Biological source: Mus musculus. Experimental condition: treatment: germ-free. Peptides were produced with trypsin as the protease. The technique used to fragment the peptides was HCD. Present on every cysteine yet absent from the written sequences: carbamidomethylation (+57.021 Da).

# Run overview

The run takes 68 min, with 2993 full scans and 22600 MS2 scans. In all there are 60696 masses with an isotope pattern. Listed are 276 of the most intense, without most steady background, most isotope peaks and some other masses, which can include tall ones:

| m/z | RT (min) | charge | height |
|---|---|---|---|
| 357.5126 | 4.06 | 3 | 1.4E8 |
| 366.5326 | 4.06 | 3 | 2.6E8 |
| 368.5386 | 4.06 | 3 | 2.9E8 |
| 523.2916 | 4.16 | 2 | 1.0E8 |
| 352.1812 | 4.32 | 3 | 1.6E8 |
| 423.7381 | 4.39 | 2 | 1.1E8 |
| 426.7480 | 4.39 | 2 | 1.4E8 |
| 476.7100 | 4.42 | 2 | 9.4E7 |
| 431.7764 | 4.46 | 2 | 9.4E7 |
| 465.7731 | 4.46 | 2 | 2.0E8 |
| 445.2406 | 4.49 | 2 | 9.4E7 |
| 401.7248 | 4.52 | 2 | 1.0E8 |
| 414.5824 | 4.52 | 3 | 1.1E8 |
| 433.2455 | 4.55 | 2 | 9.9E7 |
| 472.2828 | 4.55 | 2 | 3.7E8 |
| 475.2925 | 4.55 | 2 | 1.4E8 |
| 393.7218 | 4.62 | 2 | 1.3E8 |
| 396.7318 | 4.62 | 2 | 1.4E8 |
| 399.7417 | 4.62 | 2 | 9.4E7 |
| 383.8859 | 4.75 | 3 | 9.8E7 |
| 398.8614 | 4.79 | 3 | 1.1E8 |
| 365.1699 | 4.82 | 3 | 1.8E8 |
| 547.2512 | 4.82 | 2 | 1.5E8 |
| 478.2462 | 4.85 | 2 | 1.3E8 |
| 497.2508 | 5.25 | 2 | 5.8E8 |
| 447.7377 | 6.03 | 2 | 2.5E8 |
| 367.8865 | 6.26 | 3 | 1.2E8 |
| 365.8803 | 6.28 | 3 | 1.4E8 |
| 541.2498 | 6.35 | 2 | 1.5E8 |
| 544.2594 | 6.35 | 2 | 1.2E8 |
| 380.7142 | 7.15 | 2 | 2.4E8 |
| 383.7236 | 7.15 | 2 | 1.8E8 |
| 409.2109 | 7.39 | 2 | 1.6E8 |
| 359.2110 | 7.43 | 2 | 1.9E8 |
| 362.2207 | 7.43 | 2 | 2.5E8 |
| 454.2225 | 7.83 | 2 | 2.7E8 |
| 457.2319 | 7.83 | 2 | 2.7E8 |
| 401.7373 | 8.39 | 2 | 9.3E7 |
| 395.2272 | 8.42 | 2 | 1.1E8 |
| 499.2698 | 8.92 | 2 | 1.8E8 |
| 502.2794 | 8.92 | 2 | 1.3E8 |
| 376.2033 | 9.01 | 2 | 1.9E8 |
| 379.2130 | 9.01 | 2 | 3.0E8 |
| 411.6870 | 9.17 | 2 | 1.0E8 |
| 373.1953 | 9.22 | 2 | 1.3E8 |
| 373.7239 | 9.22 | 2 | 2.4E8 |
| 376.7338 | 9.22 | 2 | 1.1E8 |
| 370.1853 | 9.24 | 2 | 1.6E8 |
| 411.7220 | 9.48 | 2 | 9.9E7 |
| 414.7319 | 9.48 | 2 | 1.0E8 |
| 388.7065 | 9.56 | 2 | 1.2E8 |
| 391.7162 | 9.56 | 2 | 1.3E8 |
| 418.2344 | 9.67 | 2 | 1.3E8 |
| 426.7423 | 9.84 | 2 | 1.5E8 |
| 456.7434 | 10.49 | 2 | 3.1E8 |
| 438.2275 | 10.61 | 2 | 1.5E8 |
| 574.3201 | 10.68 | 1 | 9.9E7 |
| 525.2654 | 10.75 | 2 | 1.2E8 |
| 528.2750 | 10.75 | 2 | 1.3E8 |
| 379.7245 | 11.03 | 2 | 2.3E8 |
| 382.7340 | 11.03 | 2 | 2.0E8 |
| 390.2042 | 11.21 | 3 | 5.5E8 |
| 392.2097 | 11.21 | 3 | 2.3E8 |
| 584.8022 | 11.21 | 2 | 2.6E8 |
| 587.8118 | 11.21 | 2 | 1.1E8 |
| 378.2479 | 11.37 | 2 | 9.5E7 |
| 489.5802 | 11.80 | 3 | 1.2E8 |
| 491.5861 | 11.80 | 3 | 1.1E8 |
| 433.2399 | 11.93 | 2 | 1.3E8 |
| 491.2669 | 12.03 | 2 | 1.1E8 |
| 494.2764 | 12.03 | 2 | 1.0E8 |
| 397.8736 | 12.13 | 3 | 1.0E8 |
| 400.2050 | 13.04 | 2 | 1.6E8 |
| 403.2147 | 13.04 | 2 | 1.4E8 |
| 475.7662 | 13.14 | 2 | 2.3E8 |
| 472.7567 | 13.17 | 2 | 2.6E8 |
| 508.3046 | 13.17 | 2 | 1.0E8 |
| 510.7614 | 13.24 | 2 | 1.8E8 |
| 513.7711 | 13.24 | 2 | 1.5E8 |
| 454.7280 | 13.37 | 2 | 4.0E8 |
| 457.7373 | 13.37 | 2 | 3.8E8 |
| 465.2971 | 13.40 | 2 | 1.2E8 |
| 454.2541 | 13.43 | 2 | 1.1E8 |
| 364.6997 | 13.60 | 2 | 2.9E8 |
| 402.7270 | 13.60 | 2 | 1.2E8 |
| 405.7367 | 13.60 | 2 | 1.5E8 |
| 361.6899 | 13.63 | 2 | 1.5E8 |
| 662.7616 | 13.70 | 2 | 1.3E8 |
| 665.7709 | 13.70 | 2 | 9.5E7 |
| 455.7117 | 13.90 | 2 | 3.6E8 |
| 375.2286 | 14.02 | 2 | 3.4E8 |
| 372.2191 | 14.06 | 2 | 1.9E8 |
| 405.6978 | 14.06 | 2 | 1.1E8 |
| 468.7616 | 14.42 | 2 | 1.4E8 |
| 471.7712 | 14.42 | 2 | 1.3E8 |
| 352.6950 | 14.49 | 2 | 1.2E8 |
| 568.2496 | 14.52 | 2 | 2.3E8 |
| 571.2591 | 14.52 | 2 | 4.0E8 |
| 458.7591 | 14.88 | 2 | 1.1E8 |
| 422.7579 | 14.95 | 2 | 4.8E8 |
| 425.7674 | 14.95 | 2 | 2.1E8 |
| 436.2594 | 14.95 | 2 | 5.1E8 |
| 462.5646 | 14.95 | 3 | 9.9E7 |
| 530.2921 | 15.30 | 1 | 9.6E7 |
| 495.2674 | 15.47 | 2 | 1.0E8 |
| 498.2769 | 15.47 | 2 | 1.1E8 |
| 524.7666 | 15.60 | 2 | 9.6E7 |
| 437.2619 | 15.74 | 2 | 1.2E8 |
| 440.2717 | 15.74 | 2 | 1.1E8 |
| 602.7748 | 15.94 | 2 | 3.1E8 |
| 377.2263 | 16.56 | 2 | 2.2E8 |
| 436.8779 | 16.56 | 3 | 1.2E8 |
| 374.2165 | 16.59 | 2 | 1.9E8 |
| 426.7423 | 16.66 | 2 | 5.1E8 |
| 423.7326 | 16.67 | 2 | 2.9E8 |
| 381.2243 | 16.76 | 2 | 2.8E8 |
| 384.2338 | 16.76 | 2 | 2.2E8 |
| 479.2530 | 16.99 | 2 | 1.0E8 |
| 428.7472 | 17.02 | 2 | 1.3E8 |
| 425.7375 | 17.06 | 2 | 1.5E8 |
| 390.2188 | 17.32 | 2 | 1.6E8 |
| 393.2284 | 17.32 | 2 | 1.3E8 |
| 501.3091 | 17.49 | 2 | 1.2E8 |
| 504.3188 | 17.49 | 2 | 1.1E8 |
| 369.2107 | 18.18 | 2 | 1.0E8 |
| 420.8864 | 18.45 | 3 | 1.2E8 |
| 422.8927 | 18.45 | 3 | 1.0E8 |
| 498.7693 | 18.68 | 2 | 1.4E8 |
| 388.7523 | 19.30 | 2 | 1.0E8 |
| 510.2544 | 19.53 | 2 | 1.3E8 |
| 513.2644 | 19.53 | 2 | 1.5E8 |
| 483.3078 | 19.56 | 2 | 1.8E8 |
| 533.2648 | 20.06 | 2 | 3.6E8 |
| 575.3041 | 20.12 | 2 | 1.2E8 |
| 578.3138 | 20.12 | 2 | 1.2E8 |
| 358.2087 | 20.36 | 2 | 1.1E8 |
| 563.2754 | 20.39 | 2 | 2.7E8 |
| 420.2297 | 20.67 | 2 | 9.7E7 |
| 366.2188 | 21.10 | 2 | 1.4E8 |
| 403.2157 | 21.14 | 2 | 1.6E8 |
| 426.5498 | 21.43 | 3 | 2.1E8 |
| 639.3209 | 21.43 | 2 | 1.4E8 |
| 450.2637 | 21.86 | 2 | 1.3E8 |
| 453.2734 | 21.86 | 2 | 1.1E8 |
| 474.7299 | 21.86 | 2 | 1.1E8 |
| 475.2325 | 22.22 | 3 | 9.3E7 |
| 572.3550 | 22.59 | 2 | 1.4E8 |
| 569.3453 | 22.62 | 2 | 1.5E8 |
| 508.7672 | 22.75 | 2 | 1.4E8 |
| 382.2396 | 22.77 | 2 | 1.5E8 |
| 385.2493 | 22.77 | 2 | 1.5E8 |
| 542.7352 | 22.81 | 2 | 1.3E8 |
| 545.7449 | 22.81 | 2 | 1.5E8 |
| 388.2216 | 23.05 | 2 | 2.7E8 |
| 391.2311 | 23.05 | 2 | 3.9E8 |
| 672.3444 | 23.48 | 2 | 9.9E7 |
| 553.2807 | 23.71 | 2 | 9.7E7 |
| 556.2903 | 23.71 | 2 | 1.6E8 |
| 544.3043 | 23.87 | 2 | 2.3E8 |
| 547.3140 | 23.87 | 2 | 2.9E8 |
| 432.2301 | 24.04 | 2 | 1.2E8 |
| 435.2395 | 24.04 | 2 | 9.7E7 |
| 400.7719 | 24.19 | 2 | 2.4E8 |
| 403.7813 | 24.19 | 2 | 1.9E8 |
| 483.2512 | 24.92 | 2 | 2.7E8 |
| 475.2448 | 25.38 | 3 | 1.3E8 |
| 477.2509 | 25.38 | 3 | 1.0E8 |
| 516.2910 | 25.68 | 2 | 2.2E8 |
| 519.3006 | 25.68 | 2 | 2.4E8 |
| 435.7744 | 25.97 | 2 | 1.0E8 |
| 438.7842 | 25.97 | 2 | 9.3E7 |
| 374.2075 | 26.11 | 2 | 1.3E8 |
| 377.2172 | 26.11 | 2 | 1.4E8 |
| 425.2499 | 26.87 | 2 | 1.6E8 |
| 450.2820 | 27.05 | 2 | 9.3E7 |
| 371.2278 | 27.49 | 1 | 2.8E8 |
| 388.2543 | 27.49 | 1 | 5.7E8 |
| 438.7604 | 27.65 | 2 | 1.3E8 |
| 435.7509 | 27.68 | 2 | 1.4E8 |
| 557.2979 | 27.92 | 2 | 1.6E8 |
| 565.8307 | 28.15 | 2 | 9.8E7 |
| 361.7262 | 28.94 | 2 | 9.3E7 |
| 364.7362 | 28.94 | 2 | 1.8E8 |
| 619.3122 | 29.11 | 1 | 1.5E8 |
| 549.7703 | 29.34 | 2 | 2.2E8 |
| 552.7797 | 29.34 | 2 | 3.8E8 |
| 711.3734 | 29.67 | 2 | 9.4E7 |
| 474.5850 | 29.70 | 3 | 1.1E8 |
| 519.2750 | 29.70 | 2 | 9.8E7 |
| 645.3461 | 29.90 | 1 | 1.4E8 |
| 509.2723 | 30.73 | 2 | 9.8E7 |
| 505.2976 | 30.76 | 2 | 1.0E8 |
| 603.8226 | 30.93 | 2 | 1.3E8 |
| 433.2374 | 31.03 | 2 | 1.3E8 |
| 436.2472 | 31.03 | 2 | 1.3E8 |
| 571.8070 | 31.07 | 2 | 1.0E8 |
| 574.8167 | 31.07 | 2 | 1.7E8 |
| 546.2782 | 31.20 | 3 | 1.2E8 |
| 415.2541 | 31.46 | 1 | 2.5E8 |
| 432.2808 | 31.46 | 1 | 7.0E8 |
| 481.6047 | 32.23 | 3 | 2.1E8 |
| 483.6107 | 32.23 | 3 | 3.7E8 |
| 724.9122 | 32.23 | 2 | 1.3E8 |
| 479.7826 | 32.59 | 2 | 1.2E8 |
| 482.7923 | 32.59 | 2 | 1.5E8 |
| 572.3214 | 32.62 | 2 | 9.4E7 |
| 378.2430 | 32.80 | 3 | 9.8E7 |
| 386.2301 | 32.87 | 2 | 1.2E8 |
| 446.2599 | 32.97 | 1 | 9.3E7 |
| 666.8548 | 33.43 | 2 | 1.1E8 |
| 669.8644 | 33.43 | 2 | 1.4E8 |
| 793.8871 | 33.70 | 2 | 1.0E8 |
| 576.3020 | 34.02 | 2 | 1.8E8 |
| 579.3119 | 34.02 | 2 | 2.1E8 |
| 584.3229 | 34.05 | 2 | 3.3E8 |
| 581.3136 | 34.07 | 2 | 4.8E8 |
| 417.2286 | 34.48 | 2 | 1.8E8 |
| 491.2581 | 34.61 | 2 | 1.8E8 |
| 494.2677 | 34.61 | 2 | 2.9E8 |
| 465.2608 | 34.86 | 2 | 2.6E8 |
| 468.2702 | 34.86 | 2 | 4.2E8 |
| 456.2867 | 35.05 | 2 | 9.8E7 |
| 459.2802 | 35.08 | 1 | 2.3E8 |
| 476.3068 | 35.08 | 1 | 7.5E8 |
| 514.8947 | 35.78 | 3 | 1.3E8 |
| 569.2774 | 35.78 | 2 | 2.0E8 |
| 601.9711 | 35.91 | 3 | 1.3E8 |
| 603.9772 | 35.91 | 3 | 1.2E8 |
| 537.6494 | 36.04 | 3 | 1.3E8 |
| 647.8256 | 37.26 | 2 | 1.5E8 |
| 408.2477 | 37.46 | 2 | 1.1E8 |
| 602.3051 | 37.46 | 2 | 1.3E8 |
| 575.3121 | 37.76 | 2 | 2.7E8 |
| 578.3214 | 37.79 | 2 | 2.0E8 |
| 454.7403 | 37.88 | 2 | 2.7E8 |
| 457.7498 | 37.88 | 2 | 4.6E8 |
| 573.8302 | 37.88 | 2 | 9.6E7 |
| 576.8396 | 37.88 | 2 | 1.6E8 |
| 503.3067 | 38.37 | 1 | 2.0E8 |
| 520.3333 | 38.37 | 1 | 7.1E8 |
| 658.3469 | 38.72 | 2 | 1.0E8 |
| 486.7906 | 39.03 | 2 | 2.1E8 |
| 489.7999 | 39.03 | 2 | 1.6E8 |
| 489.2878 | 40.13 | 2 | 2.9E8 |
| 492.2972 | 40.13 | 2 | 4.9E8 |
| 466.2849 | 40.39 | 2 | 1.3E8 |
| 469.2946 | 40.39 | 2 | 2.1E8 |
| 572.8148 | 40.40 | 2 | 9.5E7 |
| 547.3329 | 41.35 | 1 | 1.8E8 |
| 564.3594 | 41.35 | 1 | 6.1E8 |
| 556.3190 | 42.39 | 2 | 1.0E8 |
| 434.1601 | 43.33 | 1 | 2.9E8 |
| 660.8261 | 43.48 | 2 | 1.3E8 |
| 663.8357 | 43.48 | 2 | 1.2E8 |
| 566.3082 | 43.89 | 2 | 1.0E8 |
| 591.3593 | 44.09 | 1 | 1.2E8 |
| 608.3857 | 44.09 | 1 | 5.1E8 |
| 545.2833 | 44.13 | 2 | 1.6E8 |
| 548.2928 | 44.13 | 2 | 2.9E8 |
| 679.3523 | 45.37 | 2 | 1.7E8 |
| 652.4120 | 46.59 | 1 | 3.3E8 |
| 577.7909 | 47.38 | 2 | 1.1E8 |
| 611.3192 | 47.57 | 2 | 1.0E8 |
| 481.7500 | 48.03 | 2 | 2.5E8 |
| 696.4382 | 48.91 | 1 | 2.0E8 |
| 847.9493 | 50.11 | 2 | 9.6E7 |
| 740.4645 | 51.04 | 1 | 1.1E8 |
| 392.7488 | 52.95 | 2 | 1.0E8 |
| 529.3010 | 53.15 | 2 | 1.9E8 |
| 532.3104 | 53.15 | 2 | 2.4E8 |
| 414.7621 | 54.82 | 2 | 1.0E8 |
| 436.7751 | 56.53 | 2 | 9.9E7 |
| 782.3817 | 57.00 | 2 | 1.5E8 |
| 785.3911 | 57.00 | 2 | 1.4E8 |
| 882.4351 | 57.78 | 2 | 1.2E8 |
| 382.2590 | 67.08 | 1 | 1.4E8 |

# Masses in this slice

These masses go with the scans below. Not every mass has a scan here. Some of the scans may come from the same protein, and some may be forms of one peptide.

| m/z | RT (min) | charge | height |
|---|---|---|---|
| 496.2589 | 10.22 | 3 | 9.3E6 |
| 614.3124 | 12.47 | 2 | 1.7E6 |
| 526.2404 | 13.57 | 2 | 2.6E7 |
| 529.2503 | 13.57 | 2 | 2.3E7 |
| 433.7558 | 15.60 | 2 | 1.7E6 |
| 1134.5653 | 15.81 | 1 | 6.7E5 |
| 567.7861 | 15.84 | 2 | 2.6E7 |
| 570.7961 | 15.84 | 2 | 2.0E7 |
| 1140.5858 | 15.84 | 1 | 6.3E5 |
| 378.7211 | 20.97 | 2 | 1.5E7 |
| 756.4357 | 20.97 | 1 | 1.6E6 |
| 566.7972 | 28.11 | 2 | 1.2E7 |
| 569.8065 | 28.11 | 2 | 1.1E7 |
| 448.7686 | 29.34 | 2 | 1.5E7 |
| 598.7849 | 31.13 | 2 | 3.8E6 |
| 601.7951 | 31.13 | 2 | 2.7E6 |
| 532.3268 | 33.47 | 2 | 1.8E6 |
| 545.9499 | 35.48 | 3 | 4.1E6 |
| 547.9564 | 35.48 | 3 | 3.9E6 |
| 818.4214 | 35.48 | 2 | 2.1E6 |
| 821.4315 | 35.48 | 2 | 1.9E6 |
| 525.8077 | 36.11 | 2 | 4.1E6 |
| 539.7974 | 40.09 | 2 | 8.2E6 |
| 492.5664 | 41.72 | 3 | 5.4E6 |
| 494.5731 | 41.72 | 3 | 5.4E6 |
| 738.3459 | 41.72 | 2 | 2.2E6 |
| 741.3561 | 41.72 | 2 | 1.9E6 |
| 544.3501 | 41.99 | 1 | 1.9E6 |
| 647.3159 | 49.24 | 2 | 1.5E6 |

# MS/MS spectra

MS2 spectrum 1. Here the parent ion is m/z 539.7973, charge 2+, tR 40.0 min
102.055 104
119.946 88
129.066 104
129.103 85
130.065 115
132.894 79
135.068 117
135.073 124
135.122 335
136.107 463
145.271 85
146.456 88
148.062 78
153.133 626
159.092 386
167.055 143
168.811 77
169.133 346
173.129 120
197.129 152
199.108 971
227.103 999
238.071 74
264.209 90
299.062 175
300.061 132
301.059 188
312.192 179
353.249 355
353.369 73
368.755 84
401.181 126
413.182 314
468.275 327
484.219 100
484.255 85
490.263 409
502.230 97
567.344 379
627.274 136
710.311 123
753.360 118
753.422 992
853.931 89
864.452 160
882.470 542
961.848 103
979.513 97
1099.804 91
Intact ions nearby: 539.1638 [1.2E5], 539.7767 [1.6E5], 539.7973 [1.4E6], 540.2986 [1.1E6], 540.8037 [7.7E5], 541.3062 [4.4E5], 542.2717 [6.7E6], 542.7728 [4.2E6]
Labelled peaks: 153.133 is y1, 353.249 is y3, 468.275 is y4, 567.344 is y5, 753.422 is y6, 882.470 is y7, 979.513 is y8, 490.263 is y8 2+, 197.129 is b2, 135.122 is y1-H2O, 136.107 is y1-NH3, 864.452 is y7-H2O, 169.133 is a2, 199.108 is int PE-CO, 227.103 is int PE, 401.181 is int WVD, 413.182 is int PEW, 502.230 is int WVDT, 627.274 is int PEWVD, 102.055 is Imm-E, 159.092 is Imm-W
Peptide call: VPEWVDTVK(+6.02) (very strong, 99%)

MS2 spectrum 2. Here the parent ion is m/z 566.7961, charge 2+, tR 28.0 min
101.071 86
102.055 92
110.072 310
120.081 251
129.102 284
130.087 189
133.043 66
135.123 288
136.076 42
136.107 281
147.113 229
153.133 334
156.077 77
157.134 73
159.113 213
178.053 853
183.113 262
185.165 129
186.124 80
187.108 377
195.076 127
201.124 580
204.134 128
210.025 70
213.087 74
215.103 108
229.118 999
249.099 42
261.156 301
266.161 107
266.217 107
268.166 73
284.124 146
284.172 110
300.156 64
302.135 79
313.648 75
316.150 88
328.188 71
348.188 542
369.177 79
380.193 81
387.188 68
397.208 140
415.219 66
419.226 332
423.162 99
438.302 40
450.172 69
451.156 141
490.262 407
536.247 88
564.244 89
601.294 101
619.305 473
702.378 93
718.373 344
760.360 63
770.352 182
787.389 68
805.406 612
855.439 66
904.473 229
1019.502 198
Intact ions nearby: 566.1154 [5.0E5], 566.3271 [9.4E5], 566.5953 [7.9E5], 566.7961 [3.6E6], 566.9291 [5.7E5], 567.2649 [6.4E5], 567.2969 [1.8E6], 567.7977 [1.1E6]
Labelled peaks: 147.113 is y1, 204.134 is y2, 261.156 is y3, 348.188 is y4, 419.226 is y5, 490.262 is y6, 619.305 is y7, 718.373 is y8, 805.406 is y9, 904.473 is y10, 1019.502 is y11, 229.118 is b2, 328.188 is b3, 415.219 is b4, 129.102 is y1-H2O, 130.087 is y1-NH3, 186.124 is y2-H2O, 187.108 is y2-NH3, 601.294 is y7-H2O, 787.389 is y9-H2O, 397.208 is b4-H2O, 201.124 is a2, 215.103 is int DV, 284.124 is int DVS-H2O, 300.156 is int VEA, 302.135 is int DVS, 316.150 is int SVE, 387.188 is int SVEA, 102.055 is Imm-E
Peptide call: IDVSVEAASGGK (very strong, 99%)

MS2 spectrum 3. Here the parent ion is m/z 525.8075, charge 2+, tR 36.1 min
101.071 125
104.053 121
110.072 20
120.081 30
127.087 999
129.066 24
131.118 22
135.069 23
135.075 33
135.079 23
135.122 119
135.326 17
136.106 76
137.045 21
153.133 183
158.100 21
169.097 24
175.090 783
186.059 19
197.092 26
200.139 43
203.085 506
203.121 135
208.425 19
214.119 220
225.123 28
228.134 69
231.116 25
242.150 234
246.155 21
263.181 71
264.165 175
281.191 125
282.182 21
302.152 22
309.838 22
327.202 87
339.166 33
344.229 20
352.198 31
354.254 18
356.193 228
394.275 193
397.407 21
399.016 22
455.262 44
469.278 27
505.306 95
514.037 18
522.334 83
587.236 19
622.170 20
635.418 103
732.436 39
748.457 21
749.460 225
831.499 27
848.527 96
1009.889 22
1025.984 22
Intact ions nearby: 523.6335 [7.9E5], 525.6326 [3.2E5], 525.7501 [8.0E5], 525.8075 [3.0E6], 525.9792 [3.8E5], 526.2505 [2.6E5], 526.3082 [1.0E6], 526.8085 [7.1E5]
Labelled peaks: 153.133 is y1, 281.191 is y2, 394.275 is y3, 522.334 is y4, 635.418 is y5, 749.460 is y6, 848.527 is y7, 203.085 is b2, 302.152 is b3, 135.122 is y1-H2O, 136.106 is y1-NH3, 263.181 is y2-H2O, 264.165 is y2-NH3, 505.306 is y4-NH3, 732.436 is y6-NH3, 831.499 is y7-NH3, 175.090 is a2, 200.139 is int NL-CO, 203.121 is int MV-CO, 214.119 is int VN, 228.134 is int NL, 231.116 is int MV, 242.150 is int LQ, 327.202 is int VNL, 356.193 is int NLQ, 455.262 is int VNLQ, 469.278 is int NLQI, 101.071 is Imm-Q, 104.053 is Imm-M
Peptide call: AMVNLQIQK(+6.02) (very strong, 99%)

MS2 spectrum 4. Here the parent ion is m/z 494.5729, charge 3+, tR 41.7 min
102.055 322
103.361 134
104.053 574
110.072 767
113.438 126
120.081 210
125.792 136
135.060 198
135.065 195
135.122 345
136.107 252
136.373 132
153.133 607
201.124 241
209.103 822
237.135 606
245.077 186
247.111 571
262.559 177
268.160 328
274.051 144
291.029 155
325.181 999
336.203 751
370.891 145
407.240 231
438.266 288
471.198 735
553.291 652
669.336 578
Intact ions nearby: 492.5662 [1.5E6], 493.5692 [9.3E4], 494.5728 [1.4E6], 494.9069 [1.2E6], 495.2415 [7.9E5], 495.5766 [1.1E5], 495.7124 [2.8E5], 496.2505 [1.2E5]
Labelled peaks: 153.133 is y1, 268.160 is y2, 325.181 is y3, 438.266 is y4, 553.291 is y5, 336.203 is b3, 407.240 is b4, 669.336 is b6, 135.122 is y1-H2O, 136.107 is y1-NH3, 209.103 is int HA, 237.135 is int VH, 245.077 is int ED, 471.198 is int HAFD, 102.055 is Imm-E, 104.053 is Imm-M, 110.072 is Imm-H, 120.081 is Imm-F
Peptide call: VVHAFDMEDLGDK(+6.02) (very strong, 98%)

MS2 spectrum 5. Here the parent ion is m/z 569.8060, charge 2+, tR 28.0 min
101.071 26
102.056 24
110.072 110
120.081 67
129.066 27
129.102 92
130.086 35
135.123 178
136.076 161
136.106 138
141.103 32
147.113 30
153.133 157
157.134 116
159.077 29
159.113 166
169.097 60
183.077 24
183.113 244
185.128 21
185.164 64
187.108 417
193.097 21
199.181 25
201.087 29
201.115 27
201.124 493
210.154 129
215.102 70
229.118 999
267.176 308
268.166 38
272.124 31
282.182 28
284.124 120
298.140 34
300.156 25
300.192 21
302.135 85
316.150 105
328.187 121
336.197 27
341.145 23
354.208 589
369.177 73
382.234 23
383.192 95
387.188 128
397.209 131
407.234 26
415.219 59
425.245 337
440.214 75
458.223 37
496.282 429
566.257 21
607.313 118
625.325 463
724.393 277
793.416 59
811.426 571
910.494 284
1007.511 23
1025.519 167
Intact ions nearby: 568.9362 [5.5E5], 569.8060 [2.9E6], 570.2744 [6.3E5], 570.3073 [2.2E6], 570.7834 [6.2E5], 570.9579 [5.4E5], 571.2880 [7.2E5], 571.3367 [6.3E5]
Relative to scan 2, this peptide measures about 6.02 Da heavier. Recurring here: scan 2's b2, b3 and b4. Moved by the same mass: that scan's y1 to 153.133, y2 to 210.154, y3 to 267.176, y4 to 354.208, y5 to 425.245.
Labelled peaks: 153.133 is y1, 210.154 is y2, 267.176 is y3, 354.208 is y4, 425.245 is y5, 496.282 is y6, 625.325 is y7, 724.393 is y8, 811.426 is y9, 910.494 is y10, 1025.519 is y11, 229.118 is b2, 328.187 is b3, 415.219 is b4, 135.123 is y1-H2O, 136.106 is y1-NH3, 336.197 is y4-H2O, 407.234 is y5-H2O, 607.313 is y7-H2O, 793.416 is y9-H2O, 1007.511 is y11-H2O, 397.209 is b4-H2O, 201.124 is a2, 300.192 is a3, 159.077 is int AS, 159.113 is int VS-CO, 169.097 is int VS-H2O, 183.077 is int EA-H2O, 187.108 is int VS, 201.087 is int EA, 215.102 is int DV, 272.124 is int EAA, 284.124 is int DVS-H2O, 298.140 is int SVE-H2O, 300.156 is int VEA, 302.135 is int DVS, 316.150 is int SVE, 387.188 is int SVEA, 102.056 is Imm-E
Peptide call: IDVSVEAASGGK(+6.02) (very strong, 99%)

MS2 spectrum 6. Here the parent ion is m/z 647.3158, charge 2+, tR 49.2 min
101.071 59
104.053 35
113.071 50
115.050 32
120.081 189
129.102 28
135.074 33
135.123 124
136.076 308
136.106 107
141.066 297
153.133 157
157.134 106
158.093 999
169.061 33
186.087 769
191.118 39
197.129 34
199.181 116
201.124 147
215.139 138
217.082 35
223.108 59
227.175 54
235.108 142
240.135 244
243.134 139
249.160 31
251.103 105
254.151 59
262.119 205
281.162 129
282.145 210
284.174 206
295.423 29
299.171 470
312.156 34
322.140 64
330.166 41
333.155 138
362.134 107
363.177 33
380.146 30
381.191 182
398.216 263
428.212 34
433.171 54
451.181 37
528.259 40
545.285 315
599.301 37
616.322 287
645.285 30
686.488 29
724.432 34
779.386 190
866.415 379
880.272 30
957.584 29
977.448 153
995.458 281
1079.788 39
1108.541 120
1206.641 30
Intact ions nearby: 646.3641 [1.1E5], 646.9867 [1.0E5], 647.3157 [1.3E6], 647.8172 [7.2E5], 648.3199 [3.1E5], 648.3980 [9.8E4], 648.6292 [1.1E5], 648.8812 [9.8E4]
Labelled peaks: 153.133 is y1, 284.174 is y2, 398.216 is y3, 545.285 is y4, 616.322 is y5, 779.386 is y6, 866.415 is y7, 995.458 is y8, 1108.541 is y9, 186.087 is b2, 299.171 is b3, 428.212 is b4, 135.123 is y1-H2O, 136.106 is y1-NH3, 381.191 is y3-NH3, 528.259 is y4-NH3, 599.301 is y5-NH3, 977.448 is y8-H2O, 169.061 is b2-NH3, 281.162 is b3-H2O, 282.145 is b3-NH3, 158.093 is a2, 215.139 is int LE-CO, 217.082 is int ES, 223.108 is int SY-CO, 235.108 is int YA, 243.134 is int LE, 251.103 is int SY, 262.119 is int FN, 312.156 is int LES-H2O, 322.140 is int SYA, 330.166 is int LES, 333.155 is int AFN, 362.134 is int ESY-H2O, 380.146 is int ESY, 451.181 is int ESYA, 104.053 is Imm-M, 120.081 is Imm-F, 136.076 is Imm-Y
Peptide call: NALESYAFNMK(+6.02) (very strong, 99%)

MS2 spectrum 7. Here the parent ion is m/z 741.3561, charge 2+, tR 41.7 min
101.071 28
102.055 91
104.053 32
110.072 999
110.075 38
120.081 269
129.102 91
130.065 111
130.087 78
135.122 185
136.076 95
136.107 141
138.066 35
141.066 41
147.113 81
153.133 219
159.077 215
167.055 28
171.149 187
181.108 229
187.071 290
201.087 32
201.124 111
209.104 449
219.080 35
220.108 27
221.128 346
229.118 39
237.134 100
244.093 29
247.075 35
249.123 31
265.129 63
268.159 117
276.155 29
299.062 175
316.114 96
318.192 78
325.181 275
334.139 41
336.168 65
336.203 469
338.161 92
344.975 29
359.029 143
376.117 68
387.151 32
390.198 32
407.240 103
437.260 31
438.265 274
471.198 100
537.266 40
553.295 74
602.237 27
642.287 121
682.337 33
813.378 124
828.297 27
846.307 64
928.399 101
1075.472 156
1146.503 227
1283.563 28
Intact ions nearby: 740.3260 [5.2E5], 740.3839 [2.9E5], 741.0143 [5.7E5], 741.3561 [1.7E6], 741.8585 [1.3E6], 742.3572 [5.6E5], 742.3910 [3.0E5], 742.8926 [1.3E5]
The same neutral mass as scan 4, in a different charge state and at about the same time. The peaks in common include scan 4's b3, b4, y1, y2, y3, y4 and y5.
Labelled peaks: 153.133 is y1, 268.159 is y2, 325.181 is y3, 438.265 is y4, 553.295 is y5, 682.337 is y6, 813.378 is y7, 928.399 is y8, 1075.472 is y9, 1146.503 is y10, 1283.563 is y11, 642.287 is y11 2+, 336.203 is b3, 407.240 is b4, 135.122 is y1-H2O, 136.107 is y1-NH3, 318.192 is b3-H2O, 171.149 is a2, 181.108 is int HA-CO, 201.124 is int DL-CO, 209.104 is int HA, 219.080 is int DM-CO, 229.118 is int DL, 237.134 is int VH, 247.075 is int DM, 334.139 is int AFD, 376.117 is int DME, 471.198 is int HAFD, 102.055 is Imm-E, 104.053 is Imm-M, 110.072 is Imm-H, 120.081 is Imm-F
Peptide call: VVHAFDMEDLGDK(+6.02) (very strong, 99%)

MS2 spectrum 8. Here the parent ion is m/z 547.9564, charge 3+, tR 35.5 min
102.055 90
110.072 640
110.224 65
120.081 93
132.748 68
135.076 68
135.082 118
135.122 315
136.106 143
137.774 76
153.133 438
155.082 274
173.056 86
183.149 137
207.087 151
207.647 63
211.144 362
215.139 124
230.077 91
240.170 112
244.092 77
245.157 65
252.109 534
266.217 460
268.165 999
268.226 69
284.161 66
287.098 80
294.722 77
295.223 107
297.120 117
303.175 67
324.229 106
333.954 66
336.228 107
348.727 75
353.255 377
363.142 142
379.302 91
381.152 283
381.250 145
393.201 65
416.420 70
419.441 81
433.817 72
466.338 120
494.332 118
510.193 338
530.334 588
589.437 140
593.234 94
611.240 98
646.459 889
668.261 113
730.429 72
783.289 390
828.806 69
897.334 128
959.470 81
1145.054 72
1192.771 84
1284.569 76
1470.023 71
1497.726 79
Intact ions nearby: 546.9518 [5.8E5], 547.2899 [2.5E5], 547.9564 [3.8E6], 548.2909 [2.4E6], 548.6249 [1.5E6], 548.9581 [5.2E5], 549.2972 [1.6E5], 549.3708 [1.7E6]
Labelled peaks: 153.133 is y1, 266.217 is y2, 379.302 is y3, 589.437 is y5, 295.223 is y5 2+, 646.459 is y6, 252.109 is b2, 381.152 is b3, 510.193 is b4, 611.240 is b5, 668.261 is b6, 783.289 is b7, 897.334 is b8, 135.122 is y1-H2O, 136.106 is y1-NH3, 363.142 is b3-H2O, 593.234 is b5-H2O, 297.120 is b5-H2O 2+, 155.082 is int GP, 173.056 is int GD, 183.149 is int PL-CO, 211.144 is int PL, 230.077 is int DN, 244.092 is int NE, 268.165 is int GPL, 287.098 is int GDN, 324.229 is int PLI, 381.250 is int GPLI, 102.055 is Imm-E, 110.072 is Imm-H
Peptide call: HNEETGDNVGPLIIK(+6.02) (very strong, 99%)

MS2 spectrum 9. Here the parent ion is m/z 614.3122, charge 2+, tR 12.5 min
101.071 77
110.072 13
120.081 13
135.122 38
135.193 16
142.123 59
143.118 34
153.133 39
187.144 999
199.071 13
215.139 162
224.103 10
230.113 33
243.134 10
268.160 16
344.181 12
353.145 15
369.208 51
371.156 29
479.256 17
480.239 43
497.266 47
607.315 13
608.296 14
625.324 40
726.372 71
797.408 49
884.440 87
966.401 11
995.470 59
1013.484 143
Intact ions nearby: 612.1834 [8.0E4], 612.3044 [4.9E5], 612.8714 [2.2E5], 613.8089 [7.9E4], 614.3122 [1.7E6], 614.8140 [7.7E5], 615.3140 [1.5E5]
Labelled peaks: 153.133 is y1, 268.160 is y2, 369.208 is y3, 497.266 is y4, 625.324 is y5, 726.372 is y6, 797.408 is y7, 884.440 is y8, 1013.484 is y9, 215.139 is b2, 344.181 is b3, 135.122 is y1-H2O, 479.256 is y4-H2O, 480.239 is y4-NH3, 607.315 is y5-H2O, 608.296 is y5-NH3, 995.470 is y9-H2O, 187.144 is a2, 230.113 is int TQ, 243.134 is int IE, 101.071 is Imm-Q
Peptide call: TIESATQQTDK(+6.02) (very strong, 99%)

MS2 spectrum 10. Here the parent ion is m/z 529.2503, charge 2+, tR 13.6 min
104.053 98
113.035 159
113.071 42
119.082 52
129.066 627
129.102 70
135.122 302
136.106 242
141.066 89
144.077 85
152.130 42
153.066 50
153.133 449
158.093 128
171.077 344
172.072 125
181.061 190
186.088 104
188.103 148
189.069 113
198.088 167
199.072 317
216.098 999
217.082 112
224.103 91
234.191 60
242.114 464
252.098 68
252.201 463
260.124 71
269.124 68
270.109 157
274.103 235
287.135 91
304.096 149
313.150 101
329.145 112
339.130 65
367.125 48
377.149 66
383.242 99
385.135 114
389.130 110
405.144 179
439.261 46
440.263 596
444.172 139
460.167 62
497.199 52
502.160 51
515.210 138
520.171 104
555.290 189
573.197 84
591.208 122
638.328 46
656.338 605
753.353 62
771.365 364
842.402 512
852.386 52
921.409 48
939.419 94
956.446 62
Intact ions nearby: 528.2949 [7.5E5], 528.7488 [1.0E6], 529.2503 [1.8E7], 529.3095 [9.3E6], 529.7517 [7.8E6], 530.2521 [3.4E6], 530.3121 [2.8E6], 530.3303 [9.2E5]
Labelled peaks: 153.133 is y1, 252.201 is y2, 383.242 is y3, 440.263 is y4, 555.290 is y5, 656.338 is y6, 771.365 is y7, 842.402 is y8, 956.446 is y9, 216.098 is b2, 287.135 is b3, 135.122 is y1-H2O, 136.106 is y1-NH3, 234.191 is y2-H2O, 638.328 is y6-H2O, 753.353 is y7-H2O, 939.419 is y9-NH3, 198.088 is b2-H2O, 199.072 is b2-NH3, 269.124 is b3-H2O, 270.109 is b3-NH3, 385.135 is b4-NH3, 188.103 is a2, 158.093 is int NA-CO, 186.088 is int NA, 189.069 is int GM, 217.082 is int DT, 274.103 is int TDG, 304.096 is int DGM, 389.130 is int DTDG, 405.144 is int TDGM, 104.053 is Imm-M
Peptide call: TNADTDGMVK(+6.02) (very strong, 99%)

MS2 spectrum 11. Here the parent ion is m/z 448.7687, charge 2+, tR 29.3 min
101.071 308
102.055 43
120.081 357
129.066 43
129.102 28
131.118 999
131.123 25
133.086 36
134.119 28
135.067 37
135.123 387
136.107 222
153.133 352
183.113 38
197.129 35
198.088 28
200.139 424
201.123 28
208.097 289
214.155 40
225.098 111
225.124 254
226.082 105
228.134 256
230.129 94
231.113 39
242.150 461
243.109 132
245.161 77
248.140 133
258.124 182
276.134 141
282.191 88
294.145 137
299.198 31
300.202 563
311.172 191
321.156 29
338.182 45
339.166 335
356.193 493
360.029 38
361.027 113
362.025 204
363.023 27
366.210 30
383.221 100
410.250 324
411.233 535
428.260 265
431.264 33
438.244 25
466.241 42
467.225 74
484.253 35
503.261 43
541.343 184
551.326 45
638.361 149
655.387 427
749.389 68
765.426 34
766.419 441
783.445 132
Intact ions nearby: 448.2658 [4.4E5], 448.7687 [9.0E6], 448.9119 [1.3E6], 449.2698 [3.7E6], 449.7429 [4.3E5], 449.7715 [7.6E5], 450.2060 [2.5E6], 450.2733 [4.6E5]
Labelled peaks: 153.133 is y1, 300.202 is y2, 428.260 is y3, 541.343 is y4, 655.387 is y5, 783.445 is y6, 242.150 is b2, 356.193 is b3, 135.123 is y1-H2O, 136.107 is y1-NH3, 282.191 is y2-H2O, 410.250 is y3-H2O, 411.233 is y3-NH3, 638.361 is y5-NH3, 766.419 is y6-NH3, 225.124 is b2-NH3, 338.182 is b3-H2O, 339.166 is b3-NH3, 214.155 is a2, 200.139 is int NI-CO, 228.134 is int NI, 243.109 is int QN, 248.140 is int QF-CO, 276.134 is int QF, 484.253 is int QNIQ, 503.261 is int NIQF, 101.071 is Imm-Q, 120.081 is Imm-F
Peptide call: LQNIQFK(+6.02) (very strong, 99%)

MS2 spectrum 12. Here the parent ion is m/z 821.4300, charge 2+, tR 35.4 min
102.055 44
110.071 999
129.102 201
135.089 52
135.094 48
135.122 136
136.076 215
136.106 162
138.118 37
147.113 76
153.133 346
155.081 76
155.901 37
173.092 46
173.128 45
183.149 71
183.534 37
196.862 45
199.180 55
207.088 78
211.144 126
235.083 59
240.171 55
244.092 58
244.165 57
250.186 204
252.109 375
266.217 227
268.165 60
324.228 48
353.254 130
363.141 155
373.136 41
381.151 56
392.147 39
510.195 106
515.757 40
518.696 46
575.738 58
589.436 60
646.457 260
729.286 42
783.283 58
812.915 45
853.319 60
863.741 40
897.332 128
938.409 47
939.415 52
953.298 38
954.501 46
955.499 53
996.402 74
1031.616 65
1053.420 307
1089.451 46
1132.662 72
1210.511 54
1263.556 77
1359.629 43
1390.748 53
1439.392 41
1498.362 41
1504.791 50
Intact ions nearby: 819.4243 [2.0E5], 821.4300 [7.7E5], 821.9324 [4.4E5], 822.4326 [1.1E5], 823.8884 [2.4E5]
The same neutral mass as scan 8, in a different charge state and at about the same time. The peaks in common include scan 8's b3, b4, b7, b8, y1, y2, y5 and y6.
Labelled peaks: 153.133 is y1, 266.217 is y2, 589.436 is y5, 646.457 is y6, 1031.616 is y10, 1132.662 is y11, 1390.748 is y13, 1504.791 is y14, 252.109 is b2, 381.151 is b3, 510.195 is b4, 783.283 is b7, 392.147 is b7 2+, 897.332 is b8, 996.402 is b9, 1053.420 is b10, 575.738 is b11 2+, 1263.556 is b12, 135.122 is y1-H2O, 136.106 is y1-NH3, 235.083 is b2-NH3, 363.141 is b3-H2O, 518.696 is b10-NH3 2+, 812.915 is prec-NH3 2+, 155.081 is int GP, 183.149 is int PL-CO, 211.144 is int PL, 244.092 is int NE, 268.165 is int GPL, 324.228 is int PLI, 373.136 is int NEE, 102.055 is Imm-E, 110.071 is Imm-H
Peptide call: HNEETGDNVGPLIIK(+6.02) (very strong, 99%)

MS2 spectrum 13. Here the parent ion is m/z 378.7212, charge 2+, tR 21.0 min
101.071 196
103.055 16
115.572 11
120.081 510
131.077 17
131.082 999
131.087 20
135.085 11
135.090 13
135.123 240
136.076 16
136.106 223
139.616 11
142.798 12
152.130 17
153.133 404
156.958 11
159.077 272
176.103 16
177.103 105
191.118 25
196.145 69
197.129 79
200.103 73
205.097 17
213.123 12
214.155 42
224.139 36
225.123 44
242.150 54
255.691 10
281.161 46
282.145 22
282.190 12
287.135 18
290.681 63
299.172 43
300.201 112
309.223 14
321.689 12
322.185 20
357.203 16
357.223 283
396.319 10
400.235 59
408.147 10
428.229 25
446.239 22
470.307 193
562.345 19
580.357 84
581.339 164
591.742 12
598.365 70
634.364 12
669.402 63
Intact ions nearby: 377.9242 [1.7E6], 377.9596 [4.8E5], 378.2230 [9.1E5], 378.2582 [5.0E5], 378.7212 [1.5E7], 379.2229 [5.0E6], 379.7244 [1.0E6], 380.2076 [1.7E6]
Labelled peaks: 153.133 is y1, 300.201 is y2, 357.223 is y3, 470.307 is y4, 598.365 is y5, 669.402 is y6, 159.077 is b2, 287.135 is b3, 135.123 is y1-H2O, 136.106 is y1-NH3, 282.190 is y2-H2O, 581.339 is y5-NH3, 131.082 is a2, 177.103 is int GF-CO, 200.103 is int AQ, 205.097 is int GF, 214.155 is int QL-CO, 242.150 is int QL, 299.172 is int QLG, 446.239 is int QLGF, 101.071 is Imm-Q, 120.081 is Imm-F
Peptide call: SAQLGFK(+6.02) (very strong, 99%)

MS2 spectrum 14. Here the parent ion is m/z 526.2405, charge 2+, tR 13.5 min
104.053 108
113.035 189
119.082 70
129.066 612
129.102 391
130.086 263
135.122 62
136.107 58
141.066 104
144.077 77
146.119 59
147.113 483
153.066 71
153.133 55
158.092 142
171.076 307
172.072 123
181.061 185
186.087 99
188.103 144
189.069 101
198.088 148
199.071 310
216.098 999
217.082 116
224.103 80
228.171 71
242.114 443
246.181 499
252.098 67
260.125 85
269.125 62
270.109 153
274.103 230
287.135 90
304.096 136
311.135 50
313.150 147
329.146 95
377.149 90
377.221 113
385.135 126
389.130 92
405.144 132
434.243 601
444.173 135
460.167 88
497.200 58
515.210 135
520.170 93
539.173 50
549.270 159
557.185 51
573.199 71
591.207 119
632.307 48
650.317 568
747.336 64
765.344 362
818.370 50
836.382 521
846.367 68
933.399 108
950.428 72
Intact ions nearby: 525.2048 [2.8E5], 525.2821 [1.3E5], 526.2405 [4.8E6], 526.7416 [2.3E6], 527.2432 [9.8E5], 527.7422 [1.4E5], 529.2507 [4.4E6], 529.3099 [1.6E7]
Relative to scan 10, the neutral mass is about 6.02 Da lighter. Recurring here: scan 10's b2 and b3. Moved by the same mass: that scan's y1 to 147.113, y2 to 246.181, y3 to 377.221, y4 to 434.243, y5 to 549.270.
Labelled peaks: 147.113 is y1, 246.181 is y2, 377.221 is y3, 434.243 is y4, 549.270 is y5, 650.317 is y6, 765.344 is y7, 836.382 is y8, 950.428 is y9, 216.098 is b2, 287.135 is b3, 129.102 is y1-H2O, 130.086 is y1-NH3, 228.171 is y2-H2O, 632.307 is y6-H2O, 747.336 is y7-H2O, 818.370 is y8-H2O, 933.399 is y9-NH3, 198.088 is b2-H2O, 199.071 is b2-NH3, 269.125 is b3-H2O, 270.109 is b3-NH3, 385.135 is b4-NH3, 188.103 is a2, 158.092 is int NA-CO, 186.087 is int NA, 189.069 is int GM, 217.082 is int DT, 274.103 is int TDG, 304.096 is int DGM, 389.130 is int DTDG, 405.144 is int TDGM, 104.053 is Imm-M
Peptide call: TNADTDGMVK (very strong, 99%)

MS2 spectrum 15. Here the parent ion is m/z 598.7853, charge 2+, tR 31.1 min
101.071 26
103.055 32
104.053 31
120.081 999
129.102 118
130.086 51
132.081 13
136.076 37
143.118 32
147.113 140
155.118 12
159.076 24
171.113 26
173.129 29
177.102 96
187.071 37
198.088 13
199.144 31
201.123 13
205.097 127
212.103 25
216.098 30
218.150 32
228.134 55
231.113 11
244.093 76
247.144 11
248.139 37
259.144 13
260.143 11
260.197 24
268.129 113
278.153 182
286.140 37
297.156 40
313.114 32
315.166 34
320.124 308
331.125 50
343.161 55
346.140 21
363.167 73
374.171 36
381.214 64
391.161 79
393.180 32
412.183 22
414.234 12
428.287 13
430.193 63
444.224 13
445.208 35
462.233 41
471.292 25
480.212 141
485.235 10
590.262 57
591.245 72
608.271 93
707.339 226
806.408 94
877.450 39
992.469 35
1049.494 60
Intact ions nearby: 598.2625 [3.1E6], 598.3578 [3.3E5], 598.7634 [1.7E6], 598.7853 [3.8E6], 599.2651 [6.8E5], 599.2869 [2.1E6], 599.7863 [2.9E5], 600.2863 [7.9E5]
Labelled peaks: 147.113 is y1, 278.153 is y2, 393.180 is y3, 480.212 is y4, 608.271 is y5, 707.339 is y6, 806.408 is y7, 877.450 is y8, 992.469 is y9, 1049.494 is y10, 205.097 is b2, 320.124 is b3, 391.161 is b4, 129.102 is y1-H2O, 130.086 is y1-NH3, 260.143 is y2-H2O, 591.245 is y5-NH3, 177.102 is a2, 363.167 is a4, 143.118 is int AV-CO, 159.076 is int DA-CO, 171.113 is int AV, 187.071 is int DA, 198.088 is int QS-H2O, 199.144 is int VV, 216.098 is int QS, 228.134 is int VQ, 244.093 is int GDA, 286.140 is int DAV, 297.156 is int VQS-H2O, 313.114 is int QSD-H2O, 315.166 is int VQS, 331.125 is int QSD, 343.161 is int GDAV, 414.234 is int VVQS, 430.193 is int VQSD, 101.071 is Imm-Q, 104.053 is Imm-M, 120.081 is Imm-F
Peptide call: FGDAVVQSDMK (very strong, 99%)

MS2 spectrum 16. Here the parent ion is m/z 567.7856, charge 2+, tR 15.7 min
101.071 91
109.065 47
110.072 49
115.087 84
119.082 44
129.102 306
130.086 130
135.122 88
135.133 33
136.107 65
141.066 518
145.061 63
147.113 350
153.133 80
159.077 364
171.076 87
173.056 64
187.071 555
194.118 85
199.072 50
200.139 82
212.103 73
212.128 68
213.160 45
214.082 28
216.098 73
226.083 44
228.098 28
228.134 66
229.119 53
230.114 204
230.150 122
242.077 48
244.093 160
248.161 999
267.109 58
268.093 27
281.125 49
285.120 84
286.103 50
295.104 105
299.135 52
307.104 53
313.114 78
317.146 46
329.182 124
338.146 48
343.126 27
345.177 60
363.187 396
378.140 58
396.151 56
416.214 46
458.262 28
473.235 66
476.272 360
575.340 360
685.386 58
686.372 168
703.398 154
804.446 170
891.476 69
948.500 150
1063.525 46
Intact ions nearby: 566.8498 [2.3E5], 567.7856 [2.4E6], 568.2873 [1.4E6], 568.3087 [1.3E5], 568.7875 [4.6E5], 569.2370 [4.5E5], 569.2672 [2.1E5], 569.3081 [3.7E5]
Labelled peaks: 147.113 is y1, 248.161 is y2, 363.187 is y3, 476.272 is y4, 575.340 is y5, 703.398 is y6, 804.446 is y7, 891.476 is y8, 948.500 is y9, 1063.525 is y10, 187.071 is b2, 244.093 is b3, 129.102 is y1-H2O, 130.086 is y1-NH3, 230.150 is y2-H2O, 345.177 is y3-H2O, 458.262 is y4-H2O, 685.386 is y6-H2O, 686.372 is y6-NH3, 226.083 is b3-H2O, 313.114 is b4-H2O, 159.077 is a2, 216.098 is a3, 145.061 is int GS, 173.056 is int DG, 200.139 is int QV-CO, 212.103 is int TQ-H2O, 213.160 is int VI, 228.134 is int QV, 229.119 is int ID, 230.114 is int TQ, 299.135 is int STQ-H2O, 317.146 is int STQ, 329.182 is int TQV, 416.214 is int STQV, 101.071 is Imm-Q
Peptide call: ADGSTQVIDTK (very strong, 99%)

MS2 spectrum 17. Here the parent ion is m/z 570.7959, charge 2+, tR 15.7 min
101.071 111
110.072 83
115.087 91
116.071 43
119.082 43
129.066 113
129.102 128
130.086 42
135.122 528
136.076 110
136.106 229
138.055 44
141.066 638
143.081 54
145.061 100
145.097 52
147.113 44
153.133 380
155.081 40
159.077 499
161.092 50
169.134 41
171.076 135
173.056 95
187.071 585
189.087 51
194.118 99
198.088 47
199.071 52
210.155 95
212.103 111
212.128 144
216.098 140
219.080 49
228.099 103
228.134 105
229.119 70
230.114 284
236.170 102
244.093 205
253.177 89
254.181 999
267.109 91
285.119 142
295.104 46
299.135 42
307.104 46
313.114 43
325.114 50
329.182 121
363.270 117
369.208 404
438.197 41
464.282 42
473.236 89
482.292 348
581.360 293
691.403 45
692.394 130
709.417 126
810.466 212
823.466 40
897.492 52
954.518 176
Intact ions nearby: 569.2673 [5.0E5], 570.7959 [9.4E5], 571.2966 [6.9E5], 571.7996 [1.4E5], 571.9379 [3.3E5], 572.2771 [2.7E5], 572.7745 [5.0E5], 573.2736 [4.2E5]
Against scan 16, the neutral mass is about 6.02 Da heavier. Recurring here: that scan's b2 and b3. Shifted by that mass: that scan's y1 to 153.133, y2 to 254.181, y3 to 369.208, y4 to 482.292, y5 to 581.360.
Labelled peaks: 153.133 is y1, 254.181 is y2, 369.208 is y3, 482.292 is y4, 581.360 is y5, 709.417 is y6, 810.466 is y7, 897.492 is y8, 954.518 is y9, 187.071 is b2, 244.093 is b3, 135.122 is y1-H2O, 136.106 is y1-NH3, 236.170 is y2-H2O, 464.282 is y4-H2O, 691.403 is y6-H2O, 692.394 is y6-NH3, 313.114 is b4-H2O, 159.077 is a2, 216.098 is a3, 145.061 is int GS, 161.092 is int ST-CO, 171.076 is int ST-H2O, 173.056 is int DG, 189.087 is int ST, 212.103 is int TQ-H2O, 228.134 is int QV, 229.119 is int ID, 230.114 is int TQ, 329.182 is int TQV, 101.071 is Imm-Q
Peptide call: ADGSTQVIDTK(+6.02) (very strong, 99%)

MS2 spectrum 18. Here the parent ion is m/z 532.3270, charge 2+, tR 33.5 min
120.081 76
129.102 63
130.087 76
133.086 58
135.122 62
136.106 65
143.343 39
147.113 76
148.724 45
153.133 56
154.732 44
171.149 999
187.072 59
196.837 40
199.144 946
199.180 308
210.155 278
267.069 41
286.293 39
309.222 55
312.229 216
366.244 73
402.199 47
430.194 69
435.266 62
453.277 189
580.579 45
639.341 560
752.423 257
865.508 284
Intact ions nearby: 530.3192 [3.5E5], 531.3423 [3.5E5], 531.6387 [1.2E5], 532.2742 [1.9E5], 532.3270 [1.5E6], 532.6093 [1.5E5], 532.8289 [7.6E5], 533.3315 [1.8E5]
Labelled peaks: 153.133 is y1, 210.155 is y2, 309.222 is y3, 366.244 is y4, 453.277 is y5, 639.341 is y7, 752.423 is y8, 865.508 is y9, 199.144 is b2, 312.229 is b3, 135.122 is y1-H2O, 136.106 is y1-NH3, 435.266 is y5-H2O, 171.149 is a2, 187.072 is int GE
Peptide call: VVLIGESGVGK(+6.02) (very strong, 99%)

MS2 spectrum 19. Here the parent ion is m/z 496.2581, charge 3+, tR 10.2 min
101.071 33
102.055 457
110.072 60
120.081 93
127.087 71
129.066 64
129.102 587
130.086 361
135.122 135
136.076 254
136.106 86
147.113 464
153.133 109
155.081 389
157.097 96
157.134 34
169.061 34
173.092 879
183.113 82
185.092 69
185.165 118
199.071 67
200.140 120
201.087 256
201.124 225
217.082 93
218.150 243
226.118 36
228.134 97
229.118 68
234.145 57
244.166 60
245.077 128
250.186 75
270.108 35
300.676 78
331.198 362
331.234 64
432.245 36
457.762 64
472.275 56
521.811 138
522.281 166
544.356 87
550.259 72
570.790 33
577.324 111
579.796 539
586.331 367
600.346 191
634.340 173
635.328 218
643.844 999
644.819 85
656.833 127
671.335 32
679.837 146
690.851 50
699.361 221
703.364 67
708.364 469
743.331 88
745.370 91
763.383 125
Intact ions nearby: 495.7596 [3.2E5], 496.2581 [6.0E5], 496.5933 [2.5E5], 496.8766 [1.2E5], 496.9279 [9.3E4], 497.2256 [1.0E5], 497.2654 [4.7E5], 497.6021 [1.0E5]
Labelled peaks: 147.113 is y1, 218.150 is y2, 544.356 is y5, 472.275 is y8 2+, 521.811 is y9 2+, 586.331 is y10 2+, 643.844 is y11 2+, 708.364 is y12 2+, 201.087 is b2, 550.259 is b9 2+, 129.102 is y1-H2O, 130.086 is y1-NH3, 200.140 is y2-H2O, 201.124 is y2-NH3, 577.324 is y10-H2O 2+, 635.328 is y11-NH3 2+, 699.361 is y12-H2O 2+, 173.092 is a2, 217.082 is int ED-CO, 228.134 is int VQ, 229.118 is int EV, 245.077 is int ED, 101.071 is Imm-Q, 102.055 is Imm-E
Peptide call: AEDEVQRDRVAAK (very strong, 99%)

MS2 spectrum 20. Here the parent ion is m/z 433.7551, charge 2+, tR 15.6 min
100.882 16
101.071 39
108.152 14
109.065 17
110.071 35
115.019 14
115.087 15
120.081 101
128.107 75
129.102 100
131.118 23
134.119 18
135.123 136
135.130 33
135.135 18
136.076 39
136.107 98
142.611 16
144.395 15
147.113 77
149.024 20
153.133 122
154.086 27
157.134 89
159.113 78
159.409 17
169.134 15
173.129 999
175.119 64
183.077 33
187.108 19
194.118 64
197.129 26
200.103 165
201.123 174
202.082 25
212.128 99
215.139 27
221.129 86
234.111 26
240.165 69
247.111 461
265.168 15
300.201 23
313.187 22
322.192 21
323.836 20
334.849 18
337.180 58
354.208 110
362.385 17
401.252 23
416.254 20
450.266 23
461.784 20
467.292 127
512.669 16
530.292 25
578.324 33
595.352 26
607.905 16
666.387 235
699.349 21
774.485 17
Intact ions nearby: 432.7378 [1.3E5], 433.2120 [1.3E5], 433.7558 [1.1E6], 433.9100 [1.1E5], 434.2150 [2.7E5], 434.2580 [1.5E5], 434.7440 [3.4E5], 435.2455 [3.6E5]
Labelled peaks: 153.133 is y1, 240.165 is y2, 354.208 is y3, 467.292 is y4, 595.352 is y5, 666.387 is y6, 201.123 is b2, 135.123 is y1-H2O, 136.107 is y1-NH3, 337.180 is y3-NH3, 450.266 is y4-NH3, 578.324 is y5-NH3, 173.129 is a2, 200.103 is int AQ, 202.082 is int NS, 313.187 is int IAQ, 101.071 is Imm-Q
Peptide call: SIAQLNSK(+6.02) (very strong, 99%)

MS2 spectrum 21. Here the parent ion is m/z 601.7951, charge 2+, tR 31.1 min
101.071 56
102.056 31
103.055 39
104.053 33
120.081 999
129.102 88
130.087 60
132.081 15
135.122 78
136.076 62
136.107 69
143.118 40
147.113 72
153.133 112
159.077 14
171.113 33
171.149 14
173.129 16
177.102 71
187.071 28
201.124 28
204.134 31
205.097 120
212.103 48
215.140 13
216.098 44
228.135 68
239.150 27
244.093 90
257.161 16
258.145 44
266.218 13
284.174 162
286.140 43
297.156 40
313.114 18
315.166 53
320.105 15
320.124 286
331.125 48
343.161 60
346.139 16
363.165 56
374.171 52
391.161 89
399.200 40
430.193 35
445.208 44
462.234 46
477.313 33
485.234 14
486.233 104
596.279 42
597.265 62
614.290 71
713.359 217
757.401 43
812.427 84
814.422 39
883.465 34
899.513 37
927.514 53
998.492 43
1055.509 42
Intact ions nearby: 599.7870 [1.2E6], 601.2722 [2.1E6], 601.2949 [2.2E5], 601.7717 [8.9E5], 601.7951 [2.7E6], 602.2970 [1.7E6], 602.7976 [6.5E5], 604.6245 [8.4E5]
Relative to scan 15, this peptide measures about 6.02 Da heavier. Shared peaks include that scan's b2, b3 and b4. Shifted by that mass: that scan's y1 to 153.133, y2 to 284.174, y3 to 399.200, y4 to 486.233, y5 to 614.290.
Labelled peaks: 153.133 is y1, 284.174 is y2, 399.200 is y3, 486.233 is y4, 614.290 is y5, 713.359 is y6, 812.427 is y7, 883.465 is y8, 998.492 is y9, 1055.509 is y10, 205.097 is b2, 320.124 is b3, 391.161 is b4, 135.122 is y1-H2O, 136.107 is y1-NH3, 596.279 is y5-H2O, 597.265 is y5-NH3, 177.102 is a2, 363.165 is a4, 143.118 is int AV-CO, 159.077 is int DA-CO, 171.113 is int AV, 187.071 is int DA, 216.098 is int QS, 228.135 is int VQ, 244.093 is int GDA, 286.140 is int DAV, 297.156 is int VQS-H2O, 313.114 is int QSD-H2O, 315.166 is int VQS, 331.125 is int QSD, 343.161 is int GDAV, 430.193 is int VQSD, 101.071 is Imm-Q, 104.053 is Imm-M, 120.081 is Imm-F
Peptide call: FGDAVVQSDMK(+6.02) (very strong, 99%)

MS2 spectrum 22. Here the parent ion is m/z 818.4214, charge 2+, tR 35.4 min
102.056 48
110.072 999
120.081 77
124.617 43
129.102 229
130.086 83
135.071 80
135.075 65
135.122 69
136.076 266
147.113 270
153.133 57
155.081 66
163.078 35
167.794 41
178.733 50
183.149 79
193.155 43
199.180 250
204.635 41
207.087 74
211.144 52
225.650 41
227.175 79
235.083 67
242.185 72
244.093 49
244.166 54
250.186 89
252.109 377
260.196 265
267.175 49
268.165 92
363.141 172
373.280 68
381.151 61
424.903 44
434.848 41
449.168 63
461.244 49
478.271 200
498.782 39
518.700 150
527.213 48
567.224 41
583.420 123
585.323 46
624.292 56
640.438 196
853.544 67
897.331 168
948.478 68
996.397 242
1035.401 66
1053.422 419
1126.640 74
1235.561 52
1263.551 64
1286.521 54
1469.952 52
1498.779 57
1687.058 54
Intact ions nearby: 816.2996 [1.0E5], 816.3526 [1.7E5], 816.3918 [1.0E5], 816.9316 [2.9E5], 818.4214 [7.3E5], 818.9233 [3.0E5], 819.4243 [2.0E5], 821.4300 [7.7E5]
Compared with scan 12, this peptide measures about 6.02 Da lighter. Shared peaks include scan 12's b2, b3, b8, b9, b10 and b12. Shifted by that mass: scan 12's y1 to 147.113, y2 to 260.196, y5 to 583.420, y6 to 640.438, y11 to 1126.640.
Labelled peaks: 147.113 is y1, 260.196 is y2, 373.280 is y3, 583.420 is y5, 640.438 is y6, 853.544 is y8, 1126.640 is y11, 1498.779 is y14, 252.109 is b2, 381.151 is b3, 897.331 is b8, 449.168 is b8 2+, 996.397 is b9, 1053.422 is b10, 527.213 is b10 2+, 1263.551 is b12, 129.102 is y1-H2O, 130.086 is y1-NH3, 242.185 is y2-H2O, 235.083 is b2-NH3, 363.141 is b3-H2O, 1035.401 is b10-H2O, 518.700 is b10-NH3 2+, 567.224 is b11-NH3 2+, 1235.561 is a12, 155.081 is int GP, 183.149 is int PL-CO, 199.180 is int LI-CO, 211.144 is int PL, 227.175 is int LI, 244.093 is int NE, 268.165 is int GPL, 102.056 is Imm-E, 110.072 is Imm-H
Peptide call: HNEETGDNVGPLIIK (very strong, 99%)

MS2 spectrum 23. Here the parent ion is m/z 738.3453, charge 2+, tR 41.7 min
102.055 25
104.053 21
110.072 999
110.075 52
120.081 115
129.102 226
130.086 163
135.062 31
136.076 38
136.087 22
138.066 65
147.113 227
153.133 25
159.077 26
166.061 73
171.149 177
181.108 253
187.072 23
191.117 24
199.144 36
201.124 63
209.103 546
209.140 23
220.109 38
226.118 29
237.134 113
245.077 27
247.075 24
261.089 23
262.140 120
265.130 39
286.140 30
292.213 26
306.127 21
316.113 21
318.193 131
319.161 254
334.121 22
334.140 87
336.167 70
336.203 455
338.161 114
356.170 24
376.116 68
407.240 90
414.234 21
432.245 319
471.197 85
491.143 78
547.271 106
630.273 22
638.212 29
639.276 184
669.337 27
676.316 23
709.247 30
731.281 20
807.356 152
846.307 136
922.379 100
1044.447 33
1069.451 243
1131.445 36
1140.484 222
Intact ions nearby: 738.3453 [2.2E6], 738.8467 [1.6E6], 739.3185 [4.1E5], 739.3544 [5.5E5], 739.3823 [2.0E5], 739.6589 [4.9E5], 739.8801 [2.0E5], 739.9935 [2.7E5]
Relative to scan 4, this peptide measures about 6.02 Da lighter. Shared peaks include scan 4's b3, b4 and b6. Moved by the same mass: scan 4's y1 to 147.113, y2 to 262.140, y3 to 319.161, y4 to 432.245, y5 to 547.271.
Labelled peaks: 147.113 is y1, 262.140 is y2, 319.161 is y3, 432.245 is y4, 547.271 is y5, 676.316 is y6, 807.356 is y7, 922.379 is y8, 1069.451 is y9, 1140.484 is y10, 639.276 is y11 2+, 199.144 is b2, 336.203 is b3, 407.240 is b4, 669.337 is b6, 1044.447 is b9, 129.102 is y1-H2O, 130.086 is y1-NH3, 414.234 is y4-H2O, 630.273 is y11-H2O 2+, 318.193 is b3-H2O, 171.149 is a2, 181.108 is int HA-CO, 209.103 is int HA, 209.140 is int VH-CO, 237.134 is int VH, 245.077 is int ED, 247.075 is int DM, 261.089 is int ME, 286.140 is int DLG, 334.140 is int AFD, 356.170 is int HAF, 376.116 is int DME, 471.197 is int HAFD, 491.143 is int DMED, 102.055 is Imm-E, 104.053 is Imm-M, 110.072 is Imm-H, 120.081 is Imm-F
Peptide call: VVHAFDMEDLGDK (very strong, 99%)

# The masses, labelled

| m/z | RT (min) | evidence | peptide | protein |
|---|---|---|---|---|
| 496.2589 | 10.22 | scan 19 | AEDEVQRDRVAAK | Hspa1a (or a close relative) |
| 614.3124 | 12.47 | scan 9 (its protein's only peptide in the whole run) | TIESATQQTDK(+6.02) | Srp72 (rests on one peptide) |
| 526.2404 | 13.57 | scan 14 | TNADTDGMVK | Dld |
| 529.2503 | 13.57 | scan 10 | TNADTDGMVK(+6.02) | Dld |
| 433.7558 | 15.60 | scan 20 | SIAQLNSK(+6.02) | Mme |
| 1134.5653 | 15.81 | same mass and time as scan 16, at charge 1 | ADGSTQVIDTK | Dld |
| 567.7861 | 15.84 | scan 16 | ADGSTQVIDTK | Dld |
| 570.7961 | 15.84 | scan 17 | ADGSTQVIDTK(+6.02) | Dld |
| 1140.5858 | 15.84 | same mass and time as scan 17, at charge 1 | ADGSTQVIDTK(+6.02) | Dld |
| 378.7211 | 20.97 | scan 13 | SAQLGFK(+6.02) | Dld |
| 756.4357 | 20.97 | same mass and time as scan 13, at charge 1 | SAQLGFK(+6.02) | Dld |
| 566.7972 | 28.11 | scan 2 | IDVSVEAASGGK | Dld |
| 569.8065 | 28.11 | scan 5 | IDVSVEAASGGK(+6.02) | Dld |
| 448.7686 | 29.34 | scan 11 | LQNIQFK(+6.02) | Acads |
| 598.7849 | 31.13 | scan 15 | FGDAVVQSDMK | Hspa1a (or a close relative) |
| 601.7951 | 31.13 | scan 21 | FGDAVVQSDMK(+6.02) | Hspa1a (or a close relative) |
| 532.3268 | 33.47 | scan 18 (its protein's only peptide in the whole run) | VVLIGESGVGK(+6.02) | Rab25 (rests on one peptide) |
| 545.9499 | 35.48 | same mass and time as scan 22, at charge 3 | HNEETGDNVGPLIIK | Cisd1 |
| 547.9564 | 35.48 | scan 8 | HNEETGDNVGPLIIK(+6.02) | Cisd1 |
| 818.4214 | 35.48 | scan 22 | HNEETGDNVGPLIIK | Cisd1 |
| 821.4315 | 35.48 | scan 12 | HNEETGDNVGPLIIK(+6.02) | Cisd1 |
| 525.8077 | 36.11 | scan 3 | AMVNLQIQK(+6.02) | Cisd1 |
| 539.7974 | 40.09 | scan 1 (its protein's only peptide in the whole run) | VPEWVDTVK(+6.02) | Rps19 (rests on one peptide) |
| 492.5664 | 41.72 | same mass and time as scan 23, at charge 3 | VVHAFDMEDLGDK | Cisd1 |
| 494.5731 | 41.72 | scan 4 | VVHAFDMEDLGDK(+6.02) | Cisd1 |
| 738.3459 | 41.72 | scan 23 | VVHAFDMEDLGDK | Cisd1 |
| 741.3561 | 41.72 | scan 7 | VVHAFDMEDLGDK(+6.02) | Cisd1 |
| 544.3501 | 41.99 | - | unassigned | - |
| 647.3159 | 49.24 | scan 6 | NALESYAFNMK(+6.02) | Hspa1a (or a close relative) |

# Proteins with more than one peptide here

- Scans 2, 5, 10, 13, 14, 16 and 17: 4 peptides of Dihydrolipoyl dehydrogenase, mitochondrial (Dld, O08749). These scans cover residues 60-66, 167-177, 289-300 and 431-440 of its 509 residues.
- Scans 3, 4, 7, 8, 12, 22 and 23: 3 peptides of CDGSH iron-sulfur domain-containing protein 1 (Cisd1, Q91WS0). These scans cover residues 43-51, 56-68 and 90-104 of its 108 residues.
- Scans 6, 15, 19 and 21: 3 peptides of Heat shock 70 kDa protein 1A (Hspa1a, Q61696). These scans cover residues 78-88 and 527-550 of its 641 residues. Each could also come from a close relative.